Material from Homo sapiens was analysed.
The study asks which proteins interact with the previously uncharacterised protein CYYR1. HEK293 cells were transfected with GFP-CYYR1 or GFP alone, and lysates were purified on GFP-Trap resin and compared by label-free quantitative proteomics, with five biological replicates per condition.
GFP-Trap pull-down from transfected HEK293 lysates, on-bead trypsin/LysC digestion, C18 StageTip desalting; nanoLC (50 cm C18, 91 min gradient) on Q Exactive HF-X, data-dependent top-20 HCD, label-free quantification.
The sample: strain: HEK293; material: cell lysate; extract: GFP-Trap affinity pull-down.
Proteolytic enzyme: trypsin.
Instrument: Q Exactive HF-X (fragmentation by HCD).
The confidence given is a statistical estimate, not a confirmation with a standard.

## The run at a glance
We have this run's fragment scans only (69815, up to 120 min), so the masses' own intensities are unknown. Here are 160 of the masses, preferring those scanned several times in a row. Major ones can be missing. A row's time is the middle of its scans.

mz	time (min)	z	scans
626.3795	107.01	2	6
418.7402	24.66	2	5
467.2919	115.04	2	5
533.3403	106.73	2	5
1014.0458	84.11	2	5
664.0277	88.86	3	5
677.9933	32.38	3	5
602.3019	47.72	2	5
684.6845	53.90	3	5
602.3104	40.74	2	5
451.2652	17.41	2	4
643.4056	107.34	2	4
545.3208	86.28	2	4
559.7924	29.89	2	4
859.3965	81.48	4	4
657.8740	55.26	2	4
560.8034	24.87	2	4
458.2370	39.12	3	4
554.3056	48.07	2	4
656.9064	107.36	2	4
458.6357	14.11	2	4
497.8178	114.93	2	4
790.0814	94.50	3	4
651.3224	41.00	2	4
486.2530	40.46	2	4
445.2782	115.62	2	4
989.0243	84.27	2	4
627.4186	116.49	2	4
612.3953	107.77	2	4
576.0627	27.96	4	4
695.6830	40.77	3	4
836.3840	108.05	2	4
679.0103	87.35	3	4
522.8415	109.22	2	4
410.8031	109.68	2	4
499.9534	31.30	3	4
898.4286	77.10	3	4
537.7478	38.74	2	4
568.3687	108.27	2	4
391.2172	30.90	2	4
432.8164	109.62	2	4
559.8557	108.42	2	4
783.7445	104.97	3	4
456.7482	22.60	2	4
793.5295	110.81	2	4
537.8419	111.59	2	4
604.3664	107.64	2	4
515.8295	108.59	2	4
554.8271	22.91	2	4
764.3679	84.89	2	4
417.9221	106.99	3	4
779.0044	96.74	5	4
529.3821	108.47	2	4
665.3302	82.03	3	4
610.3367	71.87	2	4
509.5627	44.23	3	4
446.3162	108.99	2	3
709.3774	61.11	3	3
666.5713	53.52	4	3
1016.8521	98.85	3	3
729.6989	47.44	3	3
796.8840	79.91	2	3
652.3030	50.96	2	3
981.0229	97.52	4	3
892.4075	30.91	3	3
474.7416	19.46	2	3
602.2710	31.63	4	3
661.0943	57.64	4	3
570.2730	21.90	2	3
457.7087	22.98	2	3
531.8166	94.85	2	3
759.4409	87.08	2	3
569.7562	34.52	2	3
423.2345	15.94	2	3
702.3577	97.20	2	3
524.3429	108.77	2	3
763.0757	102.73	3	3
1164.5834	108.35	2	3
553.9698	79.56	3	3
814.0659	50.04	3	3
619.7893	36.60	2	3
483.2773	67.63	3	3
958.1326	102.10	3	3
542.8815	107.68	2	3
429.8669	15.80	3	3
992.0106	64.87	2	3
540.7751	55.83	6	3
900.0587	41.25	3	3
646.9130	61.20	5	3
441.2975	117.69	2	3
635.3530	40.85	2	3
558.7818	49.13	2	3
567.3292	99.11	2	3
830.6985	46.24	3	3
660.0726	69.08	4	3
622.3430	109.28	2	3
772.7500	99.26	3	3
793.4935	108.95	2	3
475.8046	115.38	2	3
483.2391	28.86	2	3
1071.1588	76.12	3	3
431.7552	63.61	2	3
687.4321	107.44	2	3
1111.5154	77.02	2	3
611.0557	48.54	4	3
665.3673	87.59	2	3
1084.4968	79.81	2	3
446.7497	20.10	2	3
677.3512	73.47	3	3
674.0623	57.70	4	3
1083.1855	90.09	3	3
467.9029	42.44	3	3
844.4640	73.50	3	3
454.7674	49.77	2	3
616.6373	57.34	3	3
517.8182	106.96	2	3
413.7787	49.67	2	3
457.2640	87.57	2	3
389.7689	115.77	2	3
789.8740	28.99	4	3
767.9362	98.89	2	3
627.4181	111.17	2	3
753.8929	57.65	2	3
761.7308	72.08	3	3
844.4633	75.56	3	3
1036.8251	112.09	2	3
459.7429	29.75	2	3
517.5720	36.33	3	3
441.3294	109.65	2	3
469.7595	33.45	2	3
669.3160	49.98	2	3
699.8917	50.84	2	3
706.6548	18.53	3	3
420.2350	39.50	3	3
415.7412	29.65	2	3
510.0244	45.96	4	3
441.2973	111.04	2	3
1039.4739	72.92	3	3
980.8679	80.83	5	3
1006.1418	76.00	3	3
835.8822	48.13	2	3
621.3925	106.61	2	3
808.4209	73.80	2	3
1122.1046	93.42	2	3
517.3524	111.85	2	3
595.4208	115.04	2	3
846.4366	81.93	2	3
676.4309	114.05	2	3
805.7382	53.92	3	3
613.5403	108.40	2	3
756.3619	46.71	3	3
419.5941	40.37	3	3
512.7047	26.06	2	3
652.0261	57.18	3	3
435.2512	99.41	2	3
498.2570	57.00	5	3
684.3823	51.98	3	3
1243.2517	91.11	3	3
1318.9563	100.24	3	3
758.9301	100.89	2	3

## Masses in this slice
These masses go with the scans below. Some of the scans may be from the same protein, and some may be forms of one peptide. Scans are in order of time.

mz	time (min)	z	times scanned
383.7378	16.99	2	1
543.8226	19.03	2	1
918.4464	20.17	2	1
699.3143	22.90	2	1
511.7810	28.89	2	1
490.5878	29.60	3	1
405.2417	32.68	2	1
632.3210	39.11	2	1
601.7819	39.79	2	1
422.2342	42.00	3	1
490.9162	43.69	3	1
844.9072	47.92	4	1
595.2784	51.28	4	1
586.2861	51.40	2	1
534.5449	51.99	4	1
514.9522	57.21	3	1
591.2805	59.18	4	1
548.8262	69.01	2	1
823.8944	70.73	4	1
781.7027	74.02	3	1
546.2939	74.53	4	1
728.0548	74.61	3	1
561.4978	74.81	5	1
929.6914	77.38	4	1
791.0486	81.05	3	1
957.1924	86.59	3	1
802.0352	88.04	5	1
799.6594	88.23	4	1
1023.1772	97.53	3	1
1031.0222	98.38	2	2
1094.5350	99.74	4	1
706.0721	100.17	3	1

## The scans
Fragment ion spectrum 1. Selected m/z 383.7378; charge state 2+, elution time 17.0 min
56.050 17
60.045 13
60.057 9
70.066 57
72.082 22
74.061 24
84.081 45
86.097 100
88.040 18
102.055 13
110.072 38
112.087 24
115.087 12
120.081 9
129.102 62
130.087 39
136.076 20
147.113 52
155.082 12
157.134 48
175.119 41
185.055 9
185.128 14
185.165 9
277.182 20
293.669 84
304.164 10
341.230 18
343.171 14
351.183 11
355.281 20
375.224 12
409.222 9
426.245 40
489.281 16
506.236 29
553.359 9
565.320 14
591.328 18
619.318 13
Match: AIRPGPR (0.70)
Source protein: Disks large-associated protein 5 (DLGAP5, Q15398), if the peptide is right
Ions assigned:
y(1): 175.119
y(4): 426.245
b(2): 185.128
b(3): 341.230
y(4)-NH3: 409.222
y(5)-NH3: 565.320
a(2): 157.134
p-NH3 2+: 375.224
imm(P): 70.066
imm(L/I): 86.097
imm(R-NH3): 112.087

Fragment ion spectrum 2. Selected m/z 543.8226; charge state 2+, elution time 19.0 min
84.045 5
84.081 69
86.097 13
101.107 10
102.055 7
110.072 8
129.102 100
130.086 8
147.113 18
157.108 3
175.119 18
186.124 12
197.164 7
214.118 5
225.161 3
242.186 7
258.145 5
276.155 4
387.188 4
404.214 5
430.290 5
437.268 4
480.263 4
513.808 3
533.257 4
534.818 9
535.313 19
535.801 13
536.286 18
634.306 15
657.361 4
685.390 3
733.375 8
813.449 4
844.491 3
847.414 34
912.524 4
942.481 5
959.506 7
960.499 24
Match: KLNELSARR (0.90)
Source protein: Isoform 4 of Polypyrimidine tract-binding protein 3 (PTBP3, O95758-4)
Ions assigned:
y(1): 175.119
b(2): 242.186
b(6): 685.390
b(8): 912.524
y(1)-H2O: 157.108
b(2)-NH3: 225.161
a(1): 101.107
p-H2O 2+: 534.818
p-NH3 2+: 535.313
imm(E-H2O): 84.045
imm(K-NH3): 84.081
imm(L/I): 86.097
imm(E): 102.055
Likely co-fragmented peptide: KLNVTEQEK/2 at m/z 544.80, with y(1) 147.113, y(2) 276.155, y(3) 404.214, y(4) 533.257, y(5) 634.306, y(6) 733.375, b(7) 813.449, y(7) 847.414, y(8) 960.499

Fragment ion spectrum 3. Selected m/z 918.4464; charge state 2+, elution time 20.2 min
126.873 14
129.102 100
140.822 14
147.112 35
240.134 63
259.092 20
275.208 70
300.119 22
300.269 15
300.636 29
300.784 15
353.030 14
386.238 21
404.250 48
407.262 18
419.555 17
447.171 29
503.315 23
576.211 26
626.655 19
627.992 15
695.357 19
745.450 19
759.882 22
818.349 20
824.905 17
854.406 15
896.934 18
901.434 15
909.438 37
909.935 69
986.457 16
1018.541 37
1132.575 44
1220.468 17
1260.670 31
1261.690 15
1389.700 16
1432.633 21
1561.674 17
Match: TSEEEKNGSEELVEKK (0.99)
Source protein: Integrin-linked kinase-associated serine/threonine phosphatase 2C (ILKAP, Q9H0C8)
Ions assigned:
y(1): 147.112
y(2): 275.208
y(3): 404.250
y(4): 503.315
y(6): 745.450
y(9): 1018.541
y(10): 1132.575
y(11): 1260.670
y(12): 1389.700
y(12) 2+: 695.357
y(13) 2+: 759.882
b(4): 447.171
b(5): 576.211
b(7): 818.349
b(11): 1220.468
b(13): 1432.633
b(14): 1561.674
y(1)-H2O: 129.102
y(3)-H2O: 386.238
b(3)-H2O: 300.119
p-H2O 2+: 909.438
p-NH3 2+: 909.935
internal-EE: 259.092

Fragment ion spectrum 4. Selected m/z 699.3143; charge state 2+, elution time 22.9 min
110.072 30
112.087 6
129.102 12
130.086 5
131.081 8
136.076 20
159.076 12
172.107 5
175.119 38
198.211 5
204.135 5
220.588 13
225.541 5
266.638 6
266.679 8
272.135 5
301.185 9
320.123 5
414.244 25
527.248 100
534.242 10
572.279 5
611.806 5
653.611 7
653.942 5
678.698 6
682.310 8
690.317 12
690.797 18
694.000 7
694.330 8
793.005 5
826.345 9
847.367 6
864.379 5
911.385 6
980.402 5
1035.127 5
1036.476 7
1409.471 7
Match: SAADARYEAACNR (0.90)
Source protein: Integrin-linked kinase-associated serine/threonine phosphatase 2C (ILKAP, Q9H0C8)
Ions assigned:
y(1): 175.119
y(5): 534.242
y(7): 826.345
y(9) 2+: 527.248
b(2): 159.076
b(6): 572.279
b(8): 864.379
y(2)-NH3: 272.135
y(9)-NH3: 1036.476
b(8)-NH3: 847.367
a(2): 131.081
p-H2O 2+: 690.317
p-NH3 2+: 690.797
imm(R-NH3): 112.087
imm(Y): 136.076

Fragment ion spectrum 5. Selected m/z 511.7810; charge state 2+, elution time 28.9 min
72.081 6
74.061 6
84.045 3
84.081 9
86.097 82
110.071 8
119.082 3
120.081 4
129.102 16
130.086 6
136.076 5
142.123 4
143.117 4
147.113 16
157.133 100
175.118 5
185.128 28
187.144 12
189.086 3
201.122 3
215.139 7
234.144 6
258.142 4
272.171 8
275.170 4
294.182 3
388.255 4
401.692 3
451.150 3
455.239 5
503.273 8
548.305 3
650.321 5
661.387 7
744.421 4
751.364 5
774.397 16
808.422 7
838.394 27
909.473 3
Match: LTM(ox)LNTVSK (0.99)
Source protein: Endophilin-A2 (SH3GL1, Q99961)
Ions assigned:
y(1): 147.113
y(2): 234.144
y(5): 548.305
y(6): 661.387
y(7): 808.422
y(8): 909.473
y(8) 2+: 455.239
b(2): 215.139
y(1)-H2O: 129.102
y(1)-NH3: 130.086
y(7)-CH4SO: 744.421
a(2): 187.144
p-NH3 2+: 503.273
imm(V): 72.081
imm(T): 74.061
imm(K-NH3): 84.081
imm(L/I): 86.097

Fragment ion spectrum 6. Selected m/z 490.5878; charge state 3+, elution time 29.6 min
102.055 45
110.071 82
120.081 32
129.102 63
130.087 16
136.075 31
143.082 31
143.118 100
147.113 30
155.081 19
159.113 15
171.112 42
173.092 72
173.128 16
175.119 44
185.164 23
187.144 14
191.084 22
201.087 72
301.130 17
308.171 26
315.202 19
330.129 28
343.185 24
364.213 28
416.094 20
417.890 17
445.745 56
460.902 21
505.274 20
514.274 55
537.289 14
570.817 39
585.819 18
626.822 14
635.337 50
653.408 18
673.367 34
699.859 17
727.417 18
Match: AEELHYPLGERR (0.99)
Source protein: Reticulocalbin-2 (RCN2, Q14257)
Ions assigned:
y(1): 175.119
y(6): 727.417
y(6) 2+: 364.213
y(7) 2+: 445.745
y(8) 2+: 514.274
y(9) 2+: 570.817
y(10) 2+: 635.337
y(11) 2+: 699.859
b(2): 201.087
b(3): 330.129
y(8)-H2O 2+: 505.274
y(10)-NH3 2+: 626.822
a(2): 173.092
internal-LG-CO: 143.118
internal-LG: 171.112
internal-HY: 301.130
imm(E): 102.055
imm(H): 110.071
imm(Y): 136.075

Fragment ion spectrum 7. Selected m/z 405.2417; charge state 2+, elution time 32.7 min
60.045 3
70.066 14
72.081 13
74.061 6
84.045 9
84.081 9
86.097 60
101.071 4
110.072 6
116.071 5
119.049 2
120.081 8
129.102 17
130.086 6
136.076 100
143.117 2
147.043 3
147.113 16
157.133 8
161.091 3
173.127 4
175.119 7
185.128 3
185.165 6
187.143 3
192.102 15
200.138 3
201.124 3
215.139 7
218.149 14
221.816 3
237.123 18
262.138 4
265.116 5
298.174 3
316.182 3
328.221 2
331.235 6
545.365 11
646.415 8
Match: YTTLIAK (0.99)
Source protein: Testin (TES, Q9UGI8)
Ions assigned:
y(1): 147.113
y(2): 218.149
y(3): 331.235
y(5): 545.365
y(6): 646.415
b(2): 265.116
y(1)-H2O: 129.102
y(1)-NH3: 130.086
y(2)-H2O: 200.138
y(2)-NH3: 201.124
a(2): 237.123
internal-IA-CO: 157.133
internal-IA: 185.128
internal-TL-CO: 187.143
internal-TL: 215.139
internal-TLI: 328.221
imm(T): 74.061
imm(K-NH3): 84.081
imm(L/I): 86.097
imm(Y): 136.076

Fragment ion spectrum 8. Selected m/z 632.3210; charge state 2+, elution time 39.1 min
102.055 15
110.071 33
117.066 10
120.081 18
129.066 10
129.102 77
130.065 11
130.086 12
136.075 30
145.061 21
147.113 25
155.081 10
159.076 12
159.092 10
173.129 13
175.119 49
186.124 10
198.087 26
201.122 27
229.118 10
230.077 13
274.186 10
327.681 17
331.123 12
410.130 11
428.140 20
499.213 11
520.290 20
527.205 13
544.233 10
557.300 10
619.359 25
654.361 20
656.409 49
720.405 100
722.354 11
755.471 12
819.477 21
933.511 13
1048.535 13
Match: GSADNVTVM(ox)VVR (0.99)
Source protein: Integrin-linked kinase-associated serine/threonine phosphatase 2C (ILKAP, Q9H0C8)
Ions assigned:
y(1): 175.119
y(2): 274.186
y(4): 520.290
y(5): 619.359
y(6): 720.405
y(7): 819.477
y(8): 933.511
y(9): 1048.535
b(2): 145.061
b(4): 331.123
b(6): 544.233
y(6)-CH4SO: 656.409
y(7)-CH4SO: 755.471
b(3)-H2O: 198.087
b(5)-NH3: 428.140
b(6)-NH3: 527.205
a(2): 117.066
internal-SA: 159.076
internal-VT-CO: 173.129
internal-VT: 201.122
internal-DN: 230.077

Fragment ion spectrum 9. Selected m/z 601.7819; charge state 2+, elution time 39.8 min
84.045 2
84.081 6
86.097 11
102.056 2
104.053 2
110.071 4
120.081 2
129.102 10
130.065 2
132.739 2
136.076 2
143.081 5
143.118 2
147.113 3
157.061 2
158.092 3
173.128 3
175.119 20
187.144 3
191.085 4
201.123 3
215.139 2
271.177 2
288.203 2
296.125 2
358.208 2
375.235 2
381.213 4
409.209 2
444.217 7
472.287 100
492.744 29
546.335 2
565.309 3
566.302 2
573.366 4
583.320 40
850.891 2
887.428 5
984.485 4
Match: SMPPLDQPSCK (0.90)
Source protein: Endophilin-A2 (SH3GL1, Q99961)
Ions assigned:
y(1): 147.113
y(8): 887.428
y(8) 2+: 444.217
y(9): 984.485
y(9) 2+: 492.744
y(1)-H2O: 129.102
a(2): 191.085
imm(Q-NH3): 84.045
imm(K-NH3): 84.081
imm(L/I): 86.097
imm(M): 104.053

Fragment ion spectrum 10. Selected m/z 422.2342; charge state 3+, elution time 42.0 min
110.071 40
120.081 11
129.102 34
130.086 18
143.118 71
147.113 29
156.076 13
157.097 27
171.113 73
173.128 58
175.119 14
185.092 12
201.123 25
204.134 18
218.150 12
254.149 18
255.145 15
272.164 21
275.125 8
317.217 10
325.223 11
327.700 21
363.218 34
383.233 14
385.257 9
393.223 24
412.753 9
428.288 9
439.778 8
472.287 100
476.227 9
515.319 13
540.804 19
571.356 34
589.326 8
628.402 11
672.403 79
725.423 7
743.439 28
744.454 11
Match: SPSDLHISPLAK (0.99)
Source protein: Protein Wiz (WIZ, O95785)
Ions assigned:
y(1): 147.113
y(2): 218.150
y(4): 428.288
y(5): 515.319
y(6): 628.402
y(7) 2+: 383.233
y(8) 2+: 439.778
y(10) 2+: 540.804
y(11) 2+: 589.326
y(11) 3+: 393.223
b(2): 185.092
y(1)-H2O: 129.102
y(1)-NH3: 130.086
y(2)-NH3: 201.123
a(2): 157.097
imm(H): 110.071
Likely co-fragmented peptide: VATVSLPR/2 at m/z 421.76, with b(2) 171.113, y(1) 175.119, y(3) 385.257, y(4) 472.287, y(5) 571.356, y(6) 672.403, y(7) 743.439

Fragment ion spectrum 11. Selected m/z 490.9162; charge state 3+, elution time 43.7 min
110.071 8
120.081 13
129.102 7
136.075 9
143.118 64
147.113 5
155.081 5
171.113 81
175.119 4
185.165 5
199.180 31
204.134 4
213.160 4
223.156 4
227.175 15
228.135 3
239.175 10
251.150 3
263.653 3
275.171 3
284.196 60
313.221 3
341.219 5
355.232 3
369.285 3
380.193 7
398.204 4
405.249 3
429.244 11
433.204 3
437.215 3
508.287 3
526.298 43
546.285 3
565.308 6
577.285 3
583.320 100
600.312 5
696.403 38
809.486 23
Match: GIFTISDHPAEQR (0.90)
Source protein: Pericentrin (PCNT, O95613)
Ions assigned:
y(1): 175.119
y(5): 600.312
y(10) 2+: 577.285
b(2): 171.113
a(2): 143.118
imm(H): 110.071
imm(F): 120.081
Likely co-fragmented peptide: AVLLGPPGAGK/2 at m/z 490.30, with y(1) 147.113, y(2) 204.134, y(3) 275.171, b(3) 284.196, y(5) 429.244, y(6) 526.298, y(7) 583.320, y(8) 696.403, y(9) 809.486

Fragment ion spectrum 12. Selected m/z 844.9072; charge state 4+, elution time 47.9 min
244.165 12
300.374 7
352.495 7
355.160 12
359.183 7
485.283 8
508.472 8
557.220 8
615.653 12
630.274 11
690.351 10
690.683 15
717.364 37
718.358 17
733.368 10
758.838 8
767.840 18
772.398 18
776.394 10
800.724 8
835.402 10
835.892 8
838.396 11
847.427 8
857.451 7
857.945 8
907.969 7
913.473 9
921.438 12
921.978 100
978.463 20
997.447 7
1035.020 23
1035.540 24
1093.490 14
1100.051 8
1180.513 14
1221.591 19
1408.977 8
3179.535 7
Match: REYKPKPREPFDLGEPEQSN(deam)GGFPCTTAPK (0.90)
Source protein: Endophilin-A2 (SH3GL1, Q99961)
Ions assigned:
y(2): 244.165
y(7): 717.364
y(7) 2+: 359.183
y(9): 921.438
y(10): 978.463
y(11): 1093.490
y(12): 1180.513
y(15) 2+: 767.840
b(12) 2+: 772.398
b(14) 2+: 857.451
b(15) 2+: 921.978
b(17) 2+: 1035.020
b(17) 3+: 690.351
b(22) 3+: 838.396
y(15)-H2O 2+: 758.838
b(15)-NH3 2+: 913.473
internal-PEQ: 355.160
internal-PEQSN(deam): 557.220
b(17) 3+ iso1: 690.683
b(14) 2+ iso1: 857.945

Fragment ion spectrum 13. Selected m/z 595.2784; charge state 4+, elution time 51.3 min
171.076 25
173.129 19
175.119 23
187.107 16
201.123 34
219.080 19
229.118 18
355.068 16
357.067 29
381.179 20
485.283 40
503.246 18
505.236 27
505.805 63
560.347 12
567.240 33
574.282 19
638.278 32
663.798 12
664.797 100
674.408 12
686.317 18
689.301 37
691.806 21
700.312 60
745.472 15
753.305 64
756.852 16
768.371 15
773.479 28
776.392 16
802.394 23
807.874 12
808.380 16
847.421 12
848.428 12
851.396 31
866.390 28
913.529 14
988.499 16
Match: HGKELGGESNFGDALLDAGESM(ox)K (0.90)
Source protein: Endophilin-A2 (SH3GL1, Q99961)
Ions assigned:
y(3): 381.179
y(5): 567.240
y(6): 638.278
y(7): 753.305
y(8): 866.390
b(10) 2+: 505.236
b(13) 2+: 664.797
b(14) 2+: 700.312
b(15) 2+: 756.852
y(5)-CH4SO: 503.246
y(6)-CH4SO: 574.282
y(8)-CH4SO: 802.394
b(14)-NH3 2+: 691.806
internal-LD-CO: 201.123
internal-LD: 229.118

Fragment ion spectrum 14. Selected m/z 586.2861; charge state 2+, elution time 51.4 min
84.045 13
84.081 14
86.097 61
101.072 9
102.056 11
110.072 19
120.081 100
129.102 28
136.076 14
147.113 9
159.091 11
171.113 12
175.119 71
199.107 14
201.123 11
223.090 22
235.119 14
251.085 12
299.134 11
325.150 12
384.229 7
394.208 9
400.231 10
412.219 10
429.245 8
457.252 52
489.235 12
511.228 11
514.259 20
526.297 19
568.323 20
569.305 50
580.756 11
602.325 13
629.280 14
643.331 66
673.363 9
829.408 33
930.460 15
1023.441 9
Match: SGPTWWGPQR (0.99)
Source protein: NAD(P)H-hydrate epimerase (NAXE, Q8NCW5)
Ions assigned:
y(1): 175.119
y(3): 400.231
y(4): 457.252
y(5): 643.331
y(6): 829.408
y(7): 930.460
y(8) 2+: 514.259
b(4)-H2O: 325.150
b(5)-H2O: 511.228
imm(Q-NH3): 84.045
imm(Q): 101.072
imm(W): 159.091

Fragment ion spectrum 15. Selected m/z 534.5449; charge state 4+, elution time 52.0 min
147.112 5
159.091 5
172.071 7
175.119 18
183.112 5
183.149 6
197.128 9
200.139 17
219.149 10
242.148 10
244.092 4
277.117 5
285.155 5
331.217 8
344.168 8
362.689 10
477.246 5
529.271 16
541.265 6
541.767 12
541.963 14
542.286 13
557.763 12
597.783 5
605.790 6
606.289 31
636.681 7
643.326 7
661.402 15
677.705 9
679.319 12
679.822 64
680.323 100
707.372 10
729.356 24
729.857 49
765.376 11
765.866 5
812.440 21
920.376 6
Match: NLNGLPIKEVPSLERNEGR (0.90)
Source protein: Disks large-associated protein 5 (DLGAP5, Q15398)
Ions assigned:
y(1): 175.119
y(9) 2+: 529.271
y(11) 2+: 643.326
y(12) 2+: 707.372
y(14) 2+: 812.440
y(14) 3+: 541.963
y(17) 3+: 636.681
a(2): 200.139

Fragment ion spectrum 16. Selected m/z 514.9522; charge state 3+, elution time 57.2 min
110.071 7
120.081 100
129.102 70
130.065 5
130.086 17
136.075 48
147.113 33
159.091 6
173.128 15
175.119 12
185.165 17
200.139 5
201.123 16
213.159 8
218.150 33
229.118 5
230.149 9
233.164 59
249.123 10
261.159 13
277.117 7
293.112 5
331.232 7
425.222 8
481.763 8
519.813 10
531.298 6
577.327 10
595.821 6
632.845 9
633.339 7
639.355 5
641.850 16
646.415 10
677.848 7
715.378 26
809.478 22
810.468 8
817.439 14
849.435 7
Compared with scan 7, the neutral mass is about 733.37 Da heavier. Recurring here: that scan's y(1), y(2), y(3) and y(6).
Match: LFEDTKYTTLIAK (0.99)
Source protein: Testin (TES, Q9UGI8)
Ions assigned:
y(1): 147.113
y(2): 218.150
y(3): 331.232
y(6): 646.415
y(7): 809.478
y(9) 2+: 519.813
y(10) 2+: 577.327
y(11) 2+: 641.850
y(12) 2+: 715.378
b(2): 261.159
y(1)-H2O: 129.102
y(1)-NH3: 130.086
y(2)-H2O: 200.139
y(2)-NH3: 201.123
y(11)-H2O 2+: 632.845
y(11)-NH3 2+: 633.339
a(2): 233.164
internal-TK: 230.149
internal-FE-CO: 249.123
internal-FE: 277.117
imm(F): 120.081
imm(Y): 136.075

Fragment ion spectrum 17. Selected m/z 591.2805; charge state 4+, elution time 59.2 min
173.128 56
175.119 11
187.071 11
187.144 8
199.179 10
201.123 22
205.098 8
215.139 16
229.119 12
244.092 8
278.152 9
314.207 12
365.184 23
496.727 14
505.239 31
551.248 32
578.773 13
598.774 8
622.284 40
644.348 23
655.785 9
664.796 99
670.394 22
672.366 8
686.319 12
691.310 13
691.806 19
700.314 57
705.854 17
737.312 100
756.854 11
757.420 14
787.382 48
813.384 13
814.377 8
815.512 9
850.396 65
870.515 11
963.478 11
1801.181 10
Relative to scan 13, this peptide measures about 15.99 Da lighter. The peaks in common include that scan's b(10) 2+, b(13) 2+, b(14) 2+ and b(15) 2+. Shifted by that mass: scan 13's y(3) to 365.184, y(5) to 551.248, y(6) to 622.284, y(7) to 737.312, y(8) to 850.396.
Match: HGKELGGESNFGDALLDAGESMK (0.90)
Source protein: Endophilin-A2 (SH3GL1, Q99961)
Ions assigned:
y(2): 278.152
y(3): 365.184
y(5): 551.248
y(6): 622.284
y(7): 737.312
y(8): 850.396
y(9): 963.478
b(10) 2+: 505.239
b(11) 2+: 578.773
b(13) 2+: 664.796
b(14) 2+: 700.314
b(15) 2+: 756.854
b(10)-NH3 2+: 496.727
b(12)-NH3 2+: 598.774
b(13)-H2O 2+: 655.785
b(14)-H2O 2+: 691.310
b(14)-NH3 2+: 691.806
internal-GE: 187.071
internal-LD-CO: 201.123
internal-FG: 205.098
internal-LD: 229.119
internal-GGE: 244.092

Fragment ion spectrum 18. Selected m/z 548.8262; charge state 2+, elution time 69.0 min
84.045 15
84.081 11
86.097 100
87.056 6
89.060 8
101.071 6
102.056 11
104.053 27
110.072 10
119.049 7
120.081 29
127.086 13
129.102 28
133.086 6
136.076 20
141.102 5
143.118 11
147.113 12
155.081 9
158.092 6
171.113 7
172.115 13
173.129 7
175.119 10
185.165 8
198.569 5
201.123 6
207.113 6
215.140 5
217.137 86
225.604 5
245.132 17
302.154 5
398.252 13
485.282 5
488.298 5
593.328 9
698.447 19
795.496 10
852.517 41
Match: MLGPPLEVLK (0.90)
Source protein: Serine/threonine-protein kinase greatwall (MASTL, Q96GX5)
Ions assigned:
y(1): 147.113
y(6): 698.447
y(7): 795.496
y(7) 2+: 398.252
y(8): 852.517
b(2): 245.132
b(3): 302.154
y(1)-H2O: 129.102
a(2): 217.137
internal-GP-CO: 127.086
internal-LG-CO: 143.118
internal-GP: 155.081
internal-LG: 171.113
imm(E-H2O): 84.045
imm(K-NH3): 84.081
imm(L/I): 86.097
imm(E): 102.056
imm(M): 104.053

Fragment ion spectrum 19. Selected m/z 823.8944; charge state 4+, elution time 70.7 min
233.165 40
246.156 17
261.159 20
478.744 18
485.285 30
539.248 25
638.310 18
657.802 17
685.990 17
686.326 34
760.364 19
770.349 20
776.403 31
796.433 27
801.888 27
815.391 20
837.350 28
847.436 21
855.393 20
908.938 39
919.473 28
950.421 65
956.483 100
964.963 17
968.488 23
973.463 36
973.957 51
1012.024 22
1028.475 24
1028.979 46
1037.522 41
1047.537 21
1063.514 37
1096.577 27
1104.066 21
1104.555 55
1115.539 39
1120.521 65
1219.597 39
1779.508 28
Match: SDYDREALLGVQEDVDEYVKLGHEEQQK (0.90)
Source protein: Reticulocalbin-2 (RCN2, Q14257)
Ions assigned:
y(7): 855.393
y(8): 968.488
y(9): 1096.577
y(13) 2+: 801.888
y(15) 2+: 908.938
y(16) 2+: 973.463
y(19) 2+: 1115.539
b(7): 837.350
b(8): 950.421
b(9): 1063.514
b(10): 1120.521
b(11): 1219.597
y(16)-NH3 2+: 964.963
y(17)-H2O 2+: 1028.475
y(17)-NH3 2+: 1028.979
y(16) 2+ iso1: 973.957

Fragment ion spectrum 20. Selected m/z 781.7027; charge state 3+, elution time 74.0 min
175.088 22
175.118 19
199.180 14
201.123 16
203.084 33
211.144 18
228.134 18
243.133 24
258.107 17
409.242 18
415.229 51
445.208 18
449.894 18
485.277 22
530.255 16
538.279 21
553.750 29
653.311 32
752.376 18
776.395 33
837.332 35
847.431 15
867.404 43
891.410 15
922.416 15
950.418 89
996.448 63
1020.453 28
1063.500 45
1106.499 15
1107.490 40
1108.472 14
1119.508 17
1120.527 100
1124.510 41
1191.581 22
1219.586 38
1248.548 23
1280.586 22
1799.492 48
Against scan 19, the neutral mass is about 949.46 Da lighter. Shared peaks include that scan's b(7), b(8), b(9), b(10) and b(11).
Match: SDYDREALLGVQEDVDEYVK (0.99)
Source protein: Reticulocalbin-2 (RCN2, Q14257)
Ions assigned:
y(3): 409.242
y(4): 538.279
y(5): 653.311
y(6): 752.376
y(7): 867.404
y(8): 996.448
y(9): 1124.510
y(11): 1280.586
b(7): 837.332
b(8): 950.418
b(9): 1063.500
b(10): 1120.527
b(11): 1219.586
y(9)-H2O: 1106.499
y(9)-NH3: 1107.490
y(9)-H2O 2+: 553.750
a(8): 922.416
internal-VQ: 228.134
internal-QE: 258.107

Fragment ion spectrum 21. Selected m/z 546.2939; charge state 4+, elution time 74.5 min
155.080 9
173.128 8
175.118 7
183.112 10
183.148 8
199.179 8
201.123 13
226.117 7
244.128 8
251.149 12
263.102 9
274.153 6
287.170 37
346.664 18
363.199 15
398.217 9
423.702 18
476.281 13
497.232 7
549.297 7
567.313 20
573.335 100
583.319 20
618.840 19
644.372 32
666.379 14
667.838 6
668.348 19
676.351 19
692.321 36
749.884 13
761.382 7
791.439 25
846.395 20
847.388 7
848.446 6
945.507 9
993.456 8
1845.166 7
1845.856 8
Match: EVDKIVFDAGFFRVESPVK (0.60)
Source protein: Disks large-associated protein 5 (DLGAP5, Q15398), if the peptide is right
Ions assigned:
y(10) 2+: 583.319
y(11) 2+: 618.840
y(12) 2+: 676.351
y(13) 2+: 749.884
y(12)-NH3 2+: 667.838
b(5)-H2O: 567.313
b(6)-H2O: 666.379
a(2): 201.123

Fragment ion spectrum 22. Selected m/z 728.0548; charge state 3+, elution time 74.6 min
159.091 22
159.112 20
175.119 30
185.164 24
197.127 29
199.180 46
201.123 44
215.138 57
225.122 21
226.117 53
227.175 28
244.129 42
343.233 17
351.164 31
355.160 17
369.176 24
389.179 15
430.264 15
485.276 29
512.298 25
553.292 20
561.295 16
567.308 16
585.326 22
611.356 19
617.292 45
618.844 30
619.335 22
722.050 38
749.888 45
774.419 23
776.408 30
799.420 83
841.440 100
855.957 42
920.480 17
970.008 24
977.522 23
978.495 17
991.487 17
Match: EVDKIVFDAGFFRVESPVK (0.90)
Source protein: Disks large-associated protein 5 (DLGAP5, Q15398)
Ions assigned:
y(3): 343.233
y(4): 430.264
y(11) 2+: 618.844
y(13) 2+: 749.888
y(14) 2+: 799.420
y(15) 2+: 855.957
y(17) 2+: 977.522
b(5): 585.326
b(16) 2+: 920.480
b(5)-H2O: 567.308
a(2): 201.123
p-H2O 3+: 722.050

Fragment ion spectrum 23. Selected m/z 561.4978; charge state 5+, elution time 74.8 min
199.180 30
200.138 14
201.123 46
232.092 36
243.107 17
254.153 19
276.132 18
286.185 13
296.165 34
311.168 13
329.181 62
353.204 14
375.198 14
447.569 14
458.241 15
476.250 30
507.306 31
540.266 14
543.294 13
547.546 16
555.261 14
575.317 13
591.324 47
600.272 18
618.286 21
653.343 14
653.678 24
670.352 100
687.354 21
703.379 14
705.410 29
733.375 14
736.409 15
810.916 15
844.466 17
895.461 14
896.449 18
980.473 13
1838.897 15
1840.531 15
Match: QNFIDPLQNLCEKDLKEIQHHLK (0.60)
Source protein: Endophilin-A2 (SH3GL1, Q99961), if the peptide is right
Ions assigned:
y(13) 2+: 810.916
b(2): 243.107
b(5): 618.286
b(5)-H2O: 600.272

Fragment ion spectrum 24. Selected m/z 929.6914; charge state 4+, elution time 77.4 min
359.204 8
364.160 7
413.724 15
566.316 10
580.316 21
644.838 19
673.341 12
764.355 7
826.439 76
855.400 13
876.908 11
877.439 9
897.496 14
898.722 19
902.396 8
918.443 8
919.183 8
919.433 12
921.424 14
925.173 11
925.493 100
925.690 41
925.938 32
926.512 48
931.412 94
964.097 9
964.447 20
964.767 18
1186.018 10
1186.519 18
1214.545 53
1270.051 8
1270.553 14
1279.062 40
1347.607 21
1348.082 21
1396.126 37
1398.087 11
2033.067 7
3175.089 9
Match: ALDRLQEVPHEGPM(ox)CDLLWSD(-h2o)PDDRGGWGISPR (0.05) / ALDRLQEVPHEGPM(ox)CDLLWSDPD(-h2o)DRGGWGISPR (0.05) / ALDRLQEVPHEGPM(ox)CDLLWSDPDD(-h2o)RGGWGISPR (0.05) / ALDRLQEVPHEGPM(ox)CDLLWS(-h2o)DPDDRGGWGISPR (0.05)
The site of the modification is ambiguous.
Source protein: Serine/threonine-protein phosphatase 2A catalytic subunit alpha isoform (PPP2CA, P67775) (or a close relative), if the peptide is right
Ions assigned (first sequence):
y(3): 359.204
y(21) 2+: 1186.018
y(22) 2+: 1214.545
y(23) 2+: 1279.062
y(24) 2+: 1347.607
y(24) 3+: 898.722
y(25) 2+: 1396.126
y(26) 3+: 964.097
b(7): 826.439
b(7) 2+: 413.724
b(8): 925.493
b(10) 2+: 580.316
b(11) 2+: 644.838
b(12) 2+: 673.341
y(23)-H2O 2+: 1270.051
y(23)-NH3 2+: 1270.553
p-H2O 4+: 925.173
internal-PHE: 364.160
y(21) 2+ iso1: 1186.519

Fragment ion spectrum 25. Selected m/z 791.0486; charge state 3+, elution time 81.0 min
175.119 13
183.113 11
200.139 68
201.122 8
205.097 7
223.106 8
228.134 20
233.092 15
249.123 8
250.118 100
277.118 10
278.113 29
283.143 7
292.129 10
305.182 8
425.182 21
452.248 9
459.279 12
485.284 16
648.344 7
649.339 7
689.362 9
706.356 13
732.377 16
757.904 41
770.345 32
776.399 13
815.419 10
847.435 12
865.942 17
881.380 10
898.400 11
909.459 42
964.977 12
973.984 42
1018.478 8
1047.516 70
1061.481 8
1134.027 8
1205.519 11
Match: NYFESTDGLIWVVDSADRQR (0.90)
Source protein: ADP-ribosylation factor-like protein 2 (ARL2, P36404)
Ions assigned:
y(1): 175.119
y(3): 459.279
y(6): 732.377
y(13) 2+: 757.904
y(14) 2+: 815.419
y(15) 2+: 865.942
y(16) 2+: 909.459
y(17) 2+: 973.984
y(18) 2+: 1047.516
b(2): 278.113
b(3): 425.182
y(17)-H2O 2+: 964.977
a(2): 250.118
internal-FE-CO: 249.123
internal-FE: 277.118
Likely co-fragmented peptide: NISANEFLEFGSYQGNM(ox)FGTK/3 at m/z 790.69, with b(2) 228.134, y(3) 305.182, y(4) 452.248, y(7) 770.345, b(9) 1018.478, y(11) 1205.519

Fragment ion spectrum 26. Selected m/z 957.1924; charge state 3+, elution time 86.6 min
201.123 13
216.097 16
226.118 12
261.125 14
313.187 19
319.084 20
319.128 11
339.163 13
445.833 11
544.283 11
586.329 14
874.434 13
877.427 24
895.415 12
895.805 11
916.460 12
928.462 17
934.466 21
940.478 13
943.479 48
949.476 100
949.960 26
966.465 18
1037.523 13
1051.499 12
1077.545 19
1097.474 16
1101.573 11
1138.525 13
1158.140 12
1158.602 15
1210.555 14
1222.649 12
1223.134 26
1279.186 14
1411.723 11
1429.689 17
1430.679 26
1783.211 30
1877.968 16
Match: LAQLELENKELRELLSISSESLQAR (0.90)
Source protein: Suppressor of IKBKE 1 (SIKE1, Q9BRV8)
Ions assigned:
y(8): 877.427
y(10): 1077.545
y(19) 2+: 1101.573
y(20) 2+: 1158.140
y(21) 2+: 1222.649
y(22) 2+: 1279.186
b(3): 313.187

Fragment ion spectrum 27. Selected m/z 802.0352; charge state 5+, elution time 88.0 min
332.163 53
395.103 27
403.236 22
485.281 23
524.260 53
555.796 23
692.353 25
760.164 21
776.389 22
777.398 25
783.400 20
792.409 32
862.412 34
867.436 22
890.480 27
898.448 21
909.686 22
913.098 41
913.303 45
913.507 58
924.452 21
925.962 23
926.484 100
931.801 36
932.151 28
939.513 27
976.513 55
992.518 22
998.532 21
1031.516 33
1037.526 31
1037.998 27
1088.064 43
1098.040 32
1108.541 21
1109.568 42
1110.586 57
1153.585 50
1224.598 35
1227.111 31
Match: unassigned

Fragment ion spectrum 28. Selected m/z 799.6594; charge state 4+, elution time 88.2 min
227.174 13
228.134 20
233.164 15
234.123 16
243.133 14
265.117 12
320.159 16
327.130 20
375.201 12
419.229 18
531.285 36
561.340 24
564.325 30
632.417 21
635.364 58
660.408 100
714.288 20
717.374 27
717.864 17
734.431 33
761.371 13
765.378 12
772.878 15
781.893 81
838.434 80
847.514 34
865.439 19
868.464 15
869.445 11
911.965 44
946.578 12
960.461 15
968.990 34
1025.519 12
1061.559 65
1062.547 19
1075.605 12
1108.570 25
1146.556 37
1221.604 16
Match: KITAFVPNDGCLNFIEENDEVLVAGFGRK (0.99)
Source protein: Small ribosomal subunit protein uS12 (RPS23, P62266)
Ions assigned:
y(5): 564.325
y(6): 635.364
y(7): 734.431
y(8): 847.514
y(9): 946.578
y(10): 1075.605
y(13) 2+: 717.374
y(14) 2+: 781.893
y(15) 2+: 838.434
y(16) 2+: 911.965
y(17) 2+: 968.990
y(18) 2+: 1025.519
b(5): 561.340
b(6): 660.408
b(11): 1146.556
y(14)-H2O 2+: 772.878
y(17)-NH3 2+: 960.461
internal-LN: 228.134
internal-IE: 243.133
internal-TAF: 320.159
internal-PND: 327.130
internal-LNF: 375.201
internal-TAFV: 419.229

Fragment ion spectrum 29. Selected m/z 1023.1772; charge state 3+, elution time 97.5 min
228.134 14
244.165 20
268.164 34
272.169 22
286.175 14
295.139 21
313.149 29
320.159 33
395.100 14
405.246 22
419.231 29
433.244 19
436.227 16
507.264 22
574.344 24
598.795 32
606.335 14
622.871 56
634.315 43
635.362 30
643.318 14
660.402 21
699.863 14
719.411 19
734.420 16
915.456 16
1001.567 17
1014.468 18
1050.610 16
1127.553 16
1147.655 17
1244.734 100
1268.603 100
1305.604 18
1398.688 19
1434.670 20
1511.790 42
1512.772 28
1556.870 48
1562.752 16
Compared with scan 28, the neutral mass is about 128.10 Da lighter. Shared peaks include that scan's y(6) and y(7). Shifted by that mass: scan 28's b(5) to 433.244 (b(4) here).
Match: ITAFVPNDGCLNFIEENDEVLVAGFGRK (0.90)
Source protein: Small ribosomal subunit protein uS12 (RPS23, P62266)
Ions assigned:
y(6): 635.362
y(7): 734.420
y(14): 1562.752
y(23) 2+: 1268.603
b(3): 286.175
b(4): 433.244
b(9): 915.456
b(3)-H2O: 268.164
a(4): 405.246
internal-VAG: 228.134
internal-TAF: 320.159

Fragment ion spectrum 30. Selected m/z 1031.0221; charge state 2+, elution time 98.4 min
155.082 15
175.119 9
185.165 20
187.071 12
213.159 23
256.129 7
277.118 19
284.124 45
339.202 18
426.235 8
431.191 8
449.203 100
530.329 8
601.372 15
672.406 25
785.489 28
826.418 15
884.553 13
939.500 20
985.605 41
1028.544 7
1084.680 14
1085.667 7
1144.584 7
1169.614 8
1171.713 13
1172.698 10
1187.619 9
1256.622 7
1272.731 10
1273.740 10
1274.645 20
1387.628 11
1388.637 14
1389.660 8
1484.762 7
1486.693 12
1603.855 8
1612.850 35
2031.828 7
Match: HISFGGNLITFSPLQPGEF (0.90)
Source protein: Disks large-associated protein 5 (DLGAP5, Q15398)
Ions assigned:
y(4): 449.203
b(8): 826.418
b(9): 939.500
b(11): 1187.619
b(12): 1274.645
b(14): 1484.762
b(15): 1612.850
y(2)-H2O: 277.118
y(4)-H2O: 431.191
b(11)-H2O: 1169.614
b(12)-H2O: 1256.622
internal-PGE: 284.124
internal-PLQ: 339.202
internal-SPLQ: 426.235
Likely co-fragmented peptide: VLVDMSRVQDDEVGDGTTSVTVLAAELLR/3 at m/z 1030.20, with y(1) 175.119, b(2) 213.159, y(4) 530.329, y(6) 672.406, y(7) 785.489, y(8) 884.553, y(9) 985.605

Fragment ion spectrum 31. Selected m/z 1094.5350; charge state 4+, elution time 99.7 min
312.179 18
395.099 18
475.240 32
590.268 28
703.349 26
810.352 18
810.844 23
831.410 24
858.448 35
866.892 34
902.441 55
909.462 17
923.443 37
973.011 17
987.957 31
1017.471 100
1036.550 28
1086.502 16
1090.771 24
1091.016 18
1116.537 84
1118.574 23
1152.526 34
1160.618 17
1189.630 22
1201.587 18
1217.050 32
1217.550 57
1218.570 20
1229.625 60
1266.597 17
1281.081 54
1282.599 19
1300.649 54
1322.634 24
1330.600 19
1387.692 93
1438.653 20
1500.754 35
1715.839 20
Match: FEESKEVAETSMHNLLETDIEQVSQLSALVDAQLDYHR (0.99)
Source protein: Endophilin-A2 (SH3GL1, Q99961)
Ions assigned:
y(2): 312.179
y(3): 475.240
y(4): 590.268
y(5): 703.349
y(6): 831.410
y(7): 902.441
y(8): 1017.471
y(9): 1116.537
y(10): 1229.625
y(11): 1300.649
y(12): 1387.692
y(13): 1500.754
y(15): 1715.839
y(15) 2+: 858.448
b(14) 2+: 810.352
b(15) 2+: 866.892
b(16) 2+: 923.443
b(17) 2+: 987.957
b(20) 2+: 1152.526
b(21) 2+: 1217.050
b(22) 2+: 1281.081
b(23) 2+: 1330.600
b(21) 2+ iso1: 1217.550

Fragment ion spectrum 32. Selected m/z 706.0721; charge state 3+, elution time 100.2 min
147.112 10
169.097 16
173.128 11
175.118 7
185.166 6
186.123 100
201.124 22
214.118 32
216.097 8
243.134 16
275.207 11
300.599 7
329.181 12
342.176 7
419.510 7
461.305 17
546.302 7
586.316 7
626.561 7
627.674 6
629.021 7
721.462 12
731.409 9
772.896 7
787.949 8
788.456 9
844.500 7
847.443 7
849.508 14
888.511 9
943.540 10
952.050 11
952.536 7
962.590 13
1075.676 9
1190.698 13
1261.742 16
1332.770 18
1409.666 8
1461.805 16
Match: NVQSLLEAADLLQFLSVKK (0.99)
Source protein: Kelch-like protein 23 (KLHL23, Q8NBE8)
Ions assigned:
y(1): 147.112
y(2): 275.207
y(4): 461.305
y(6): 721.462
y(7): 849.508
y(8): 962.590
y(9): 1075.676
y(10): 1190.698
y(11): 1261.742
y(12): 1332.770
y(13): 1461.805
y(13) 2+: 731.409
y(14) 2+: 787.949
y(15) 2+: 844.500
y(17) 2+: 952.050
b(2): 214.118
b(3): 342.176
y(17)-NH3 2+: 943.540
a(2): 186.123
internal-SL-CO: 173.128
internal-SL: 201.124
internal-QS: 216.097
internal-LE: 243.134
internal-QSL: 329.181
y(14) 2+ iso1: 788.456

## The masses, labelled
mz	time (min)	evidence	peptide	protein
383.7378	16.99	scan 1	AIRPGPR (uncertain)	DLGAP5, if the peptide is right
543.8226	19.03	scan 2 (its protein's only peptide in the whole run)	KLNELSARR	PTBP3 (rests on one peptide)
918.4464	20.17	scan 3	TSEEEKNGSEELVEKK	ILKAP
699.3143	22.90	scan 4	SAADARYEAACNR	ILKAP
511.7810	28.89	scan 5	LTM(ox)LNTVSK	SH3GL1
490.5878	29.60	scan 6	AEELHYPLGERR	RCN2
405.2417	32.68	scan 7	YTTLIAK	TES
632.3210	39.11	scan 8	GSADNVTVM(ox)VVR	ILKAP
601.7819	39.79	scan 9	SMPPLDQPSCK	SH3GL1
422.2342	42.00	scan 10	SPSDLHISPLAK	WIZ
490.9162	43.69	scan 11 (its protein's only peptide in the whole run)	GIFTISDHPAEQR	PCNT (rests on one peptide)
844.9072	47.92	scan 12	REYKPKPREPFDLGEPEQSN(deam)GGFPCTTAPK	SH3GL1
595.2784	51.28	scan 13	HGKELGGESNFGDALLDAGESM(ox)K	SH3GL1
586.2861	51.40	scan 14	SGPTWWGPQR	NAXE
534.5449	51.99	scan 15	NLNGLPIKEVPSLERNEGR	DLGAP5
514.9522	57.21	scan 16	LFEDTKYTTLIAK	TES
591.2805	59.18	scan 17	HGKELGGESNFGDALLDAGESMK	SH3GL1
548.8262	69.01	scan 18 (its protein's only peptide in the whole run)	MLGPPLEVLK	MASTL (rests on one peptide)
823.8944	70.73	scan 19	SDYDREALLGVQEDVDEYVKLGHEEQQK	RCN2
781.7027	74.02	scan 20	SDYDREALLGVQEDVDEYVK	RCN2
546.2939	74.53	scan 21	EVDKIVFDAGFFRVESPVK (uncertain)	DLGAP5, if the peptide is right
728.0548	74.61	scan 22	EVDKIVFDAGFFRVESPVK	DLGAP5
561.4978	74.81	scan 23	QNFIDPLQNLCEKDLKEIQHHLK (uncertain)	SH3GL1, if the peptide is right
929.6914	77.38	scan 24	ALDRLQEVPHEGPM(ox)CDLLWSD(-h2o)PDDRGGWGISPR (only a guess)	PPP2CA (or a close relative), if the peptide is right
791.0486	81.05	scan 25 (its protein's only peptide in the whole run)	NYFESTDGLIWVVDSADRQR	ARL2 (rests on one peptide)
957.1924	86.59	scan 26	LAQLELENKELRELLSISSESLQAR	SIKE1
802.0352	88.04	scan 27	unknown	-
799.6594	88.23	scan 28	KITAFVPNDGCLNFIEENDEVLVAGFGRK	RPS23
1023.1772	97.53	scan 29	ITAFVPNDGCLNFIEENDEVLVAGFGRK	RPS23
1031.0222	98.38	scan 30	HISFGGNLITFSPLQPGEF	DLGAP5
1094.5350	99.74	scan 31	FEESKEVAETSMHNLLETDIEQVSQLSALVDAQLDYHR	SH3GL1
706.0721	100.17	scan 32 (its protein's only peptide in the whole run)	NVQSLLEAADLLQFLSVKK	KLHL23 (rests on one peptide)

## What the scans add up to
- Scans 3, 4 and 8: 3 peptides of Integrin-linked kinase-associated serine/threonine phosphatase 2C (ILKAP, Q9H0C8). These scans cover residues 81-96, 357-369 and 378-389 of its 392 residues.
- Scans 5, 9, 12, 13, 17 and 31: 5 peptides of Endophilin-A2 (SH3GL1, Q99961). These scans cover residues 68-76, 100-122, 190-227, 253-282 and 302-312 of its 368 residues. Scan 23 may belong here too.
- Scans 6, 19 and 20: 3 peptides of Reticulocalbin-2 (RCN2, Q14257). These scans cover residues 25-64 of its 317 residues.
- Scans 7 and 16: 2 peptides of Testin (TES, Q9UGI8). These scans cover residues 66-78 of its 421 residues.
- Scans 15, 22 and 30: 3 peptides of Disks large-associated protein 5 (DLGAP5, Q15398). These scans cover residues 404-422, 603-621 and 828-846 of its 846 residues. Scans 1 and 21 may belong here too.
- Scans 28 and 29: 2 peptides of Small ribosomal subunit protein uS12 (RPS23, P62266). These scans cover residues 80-108 of its 143 residues.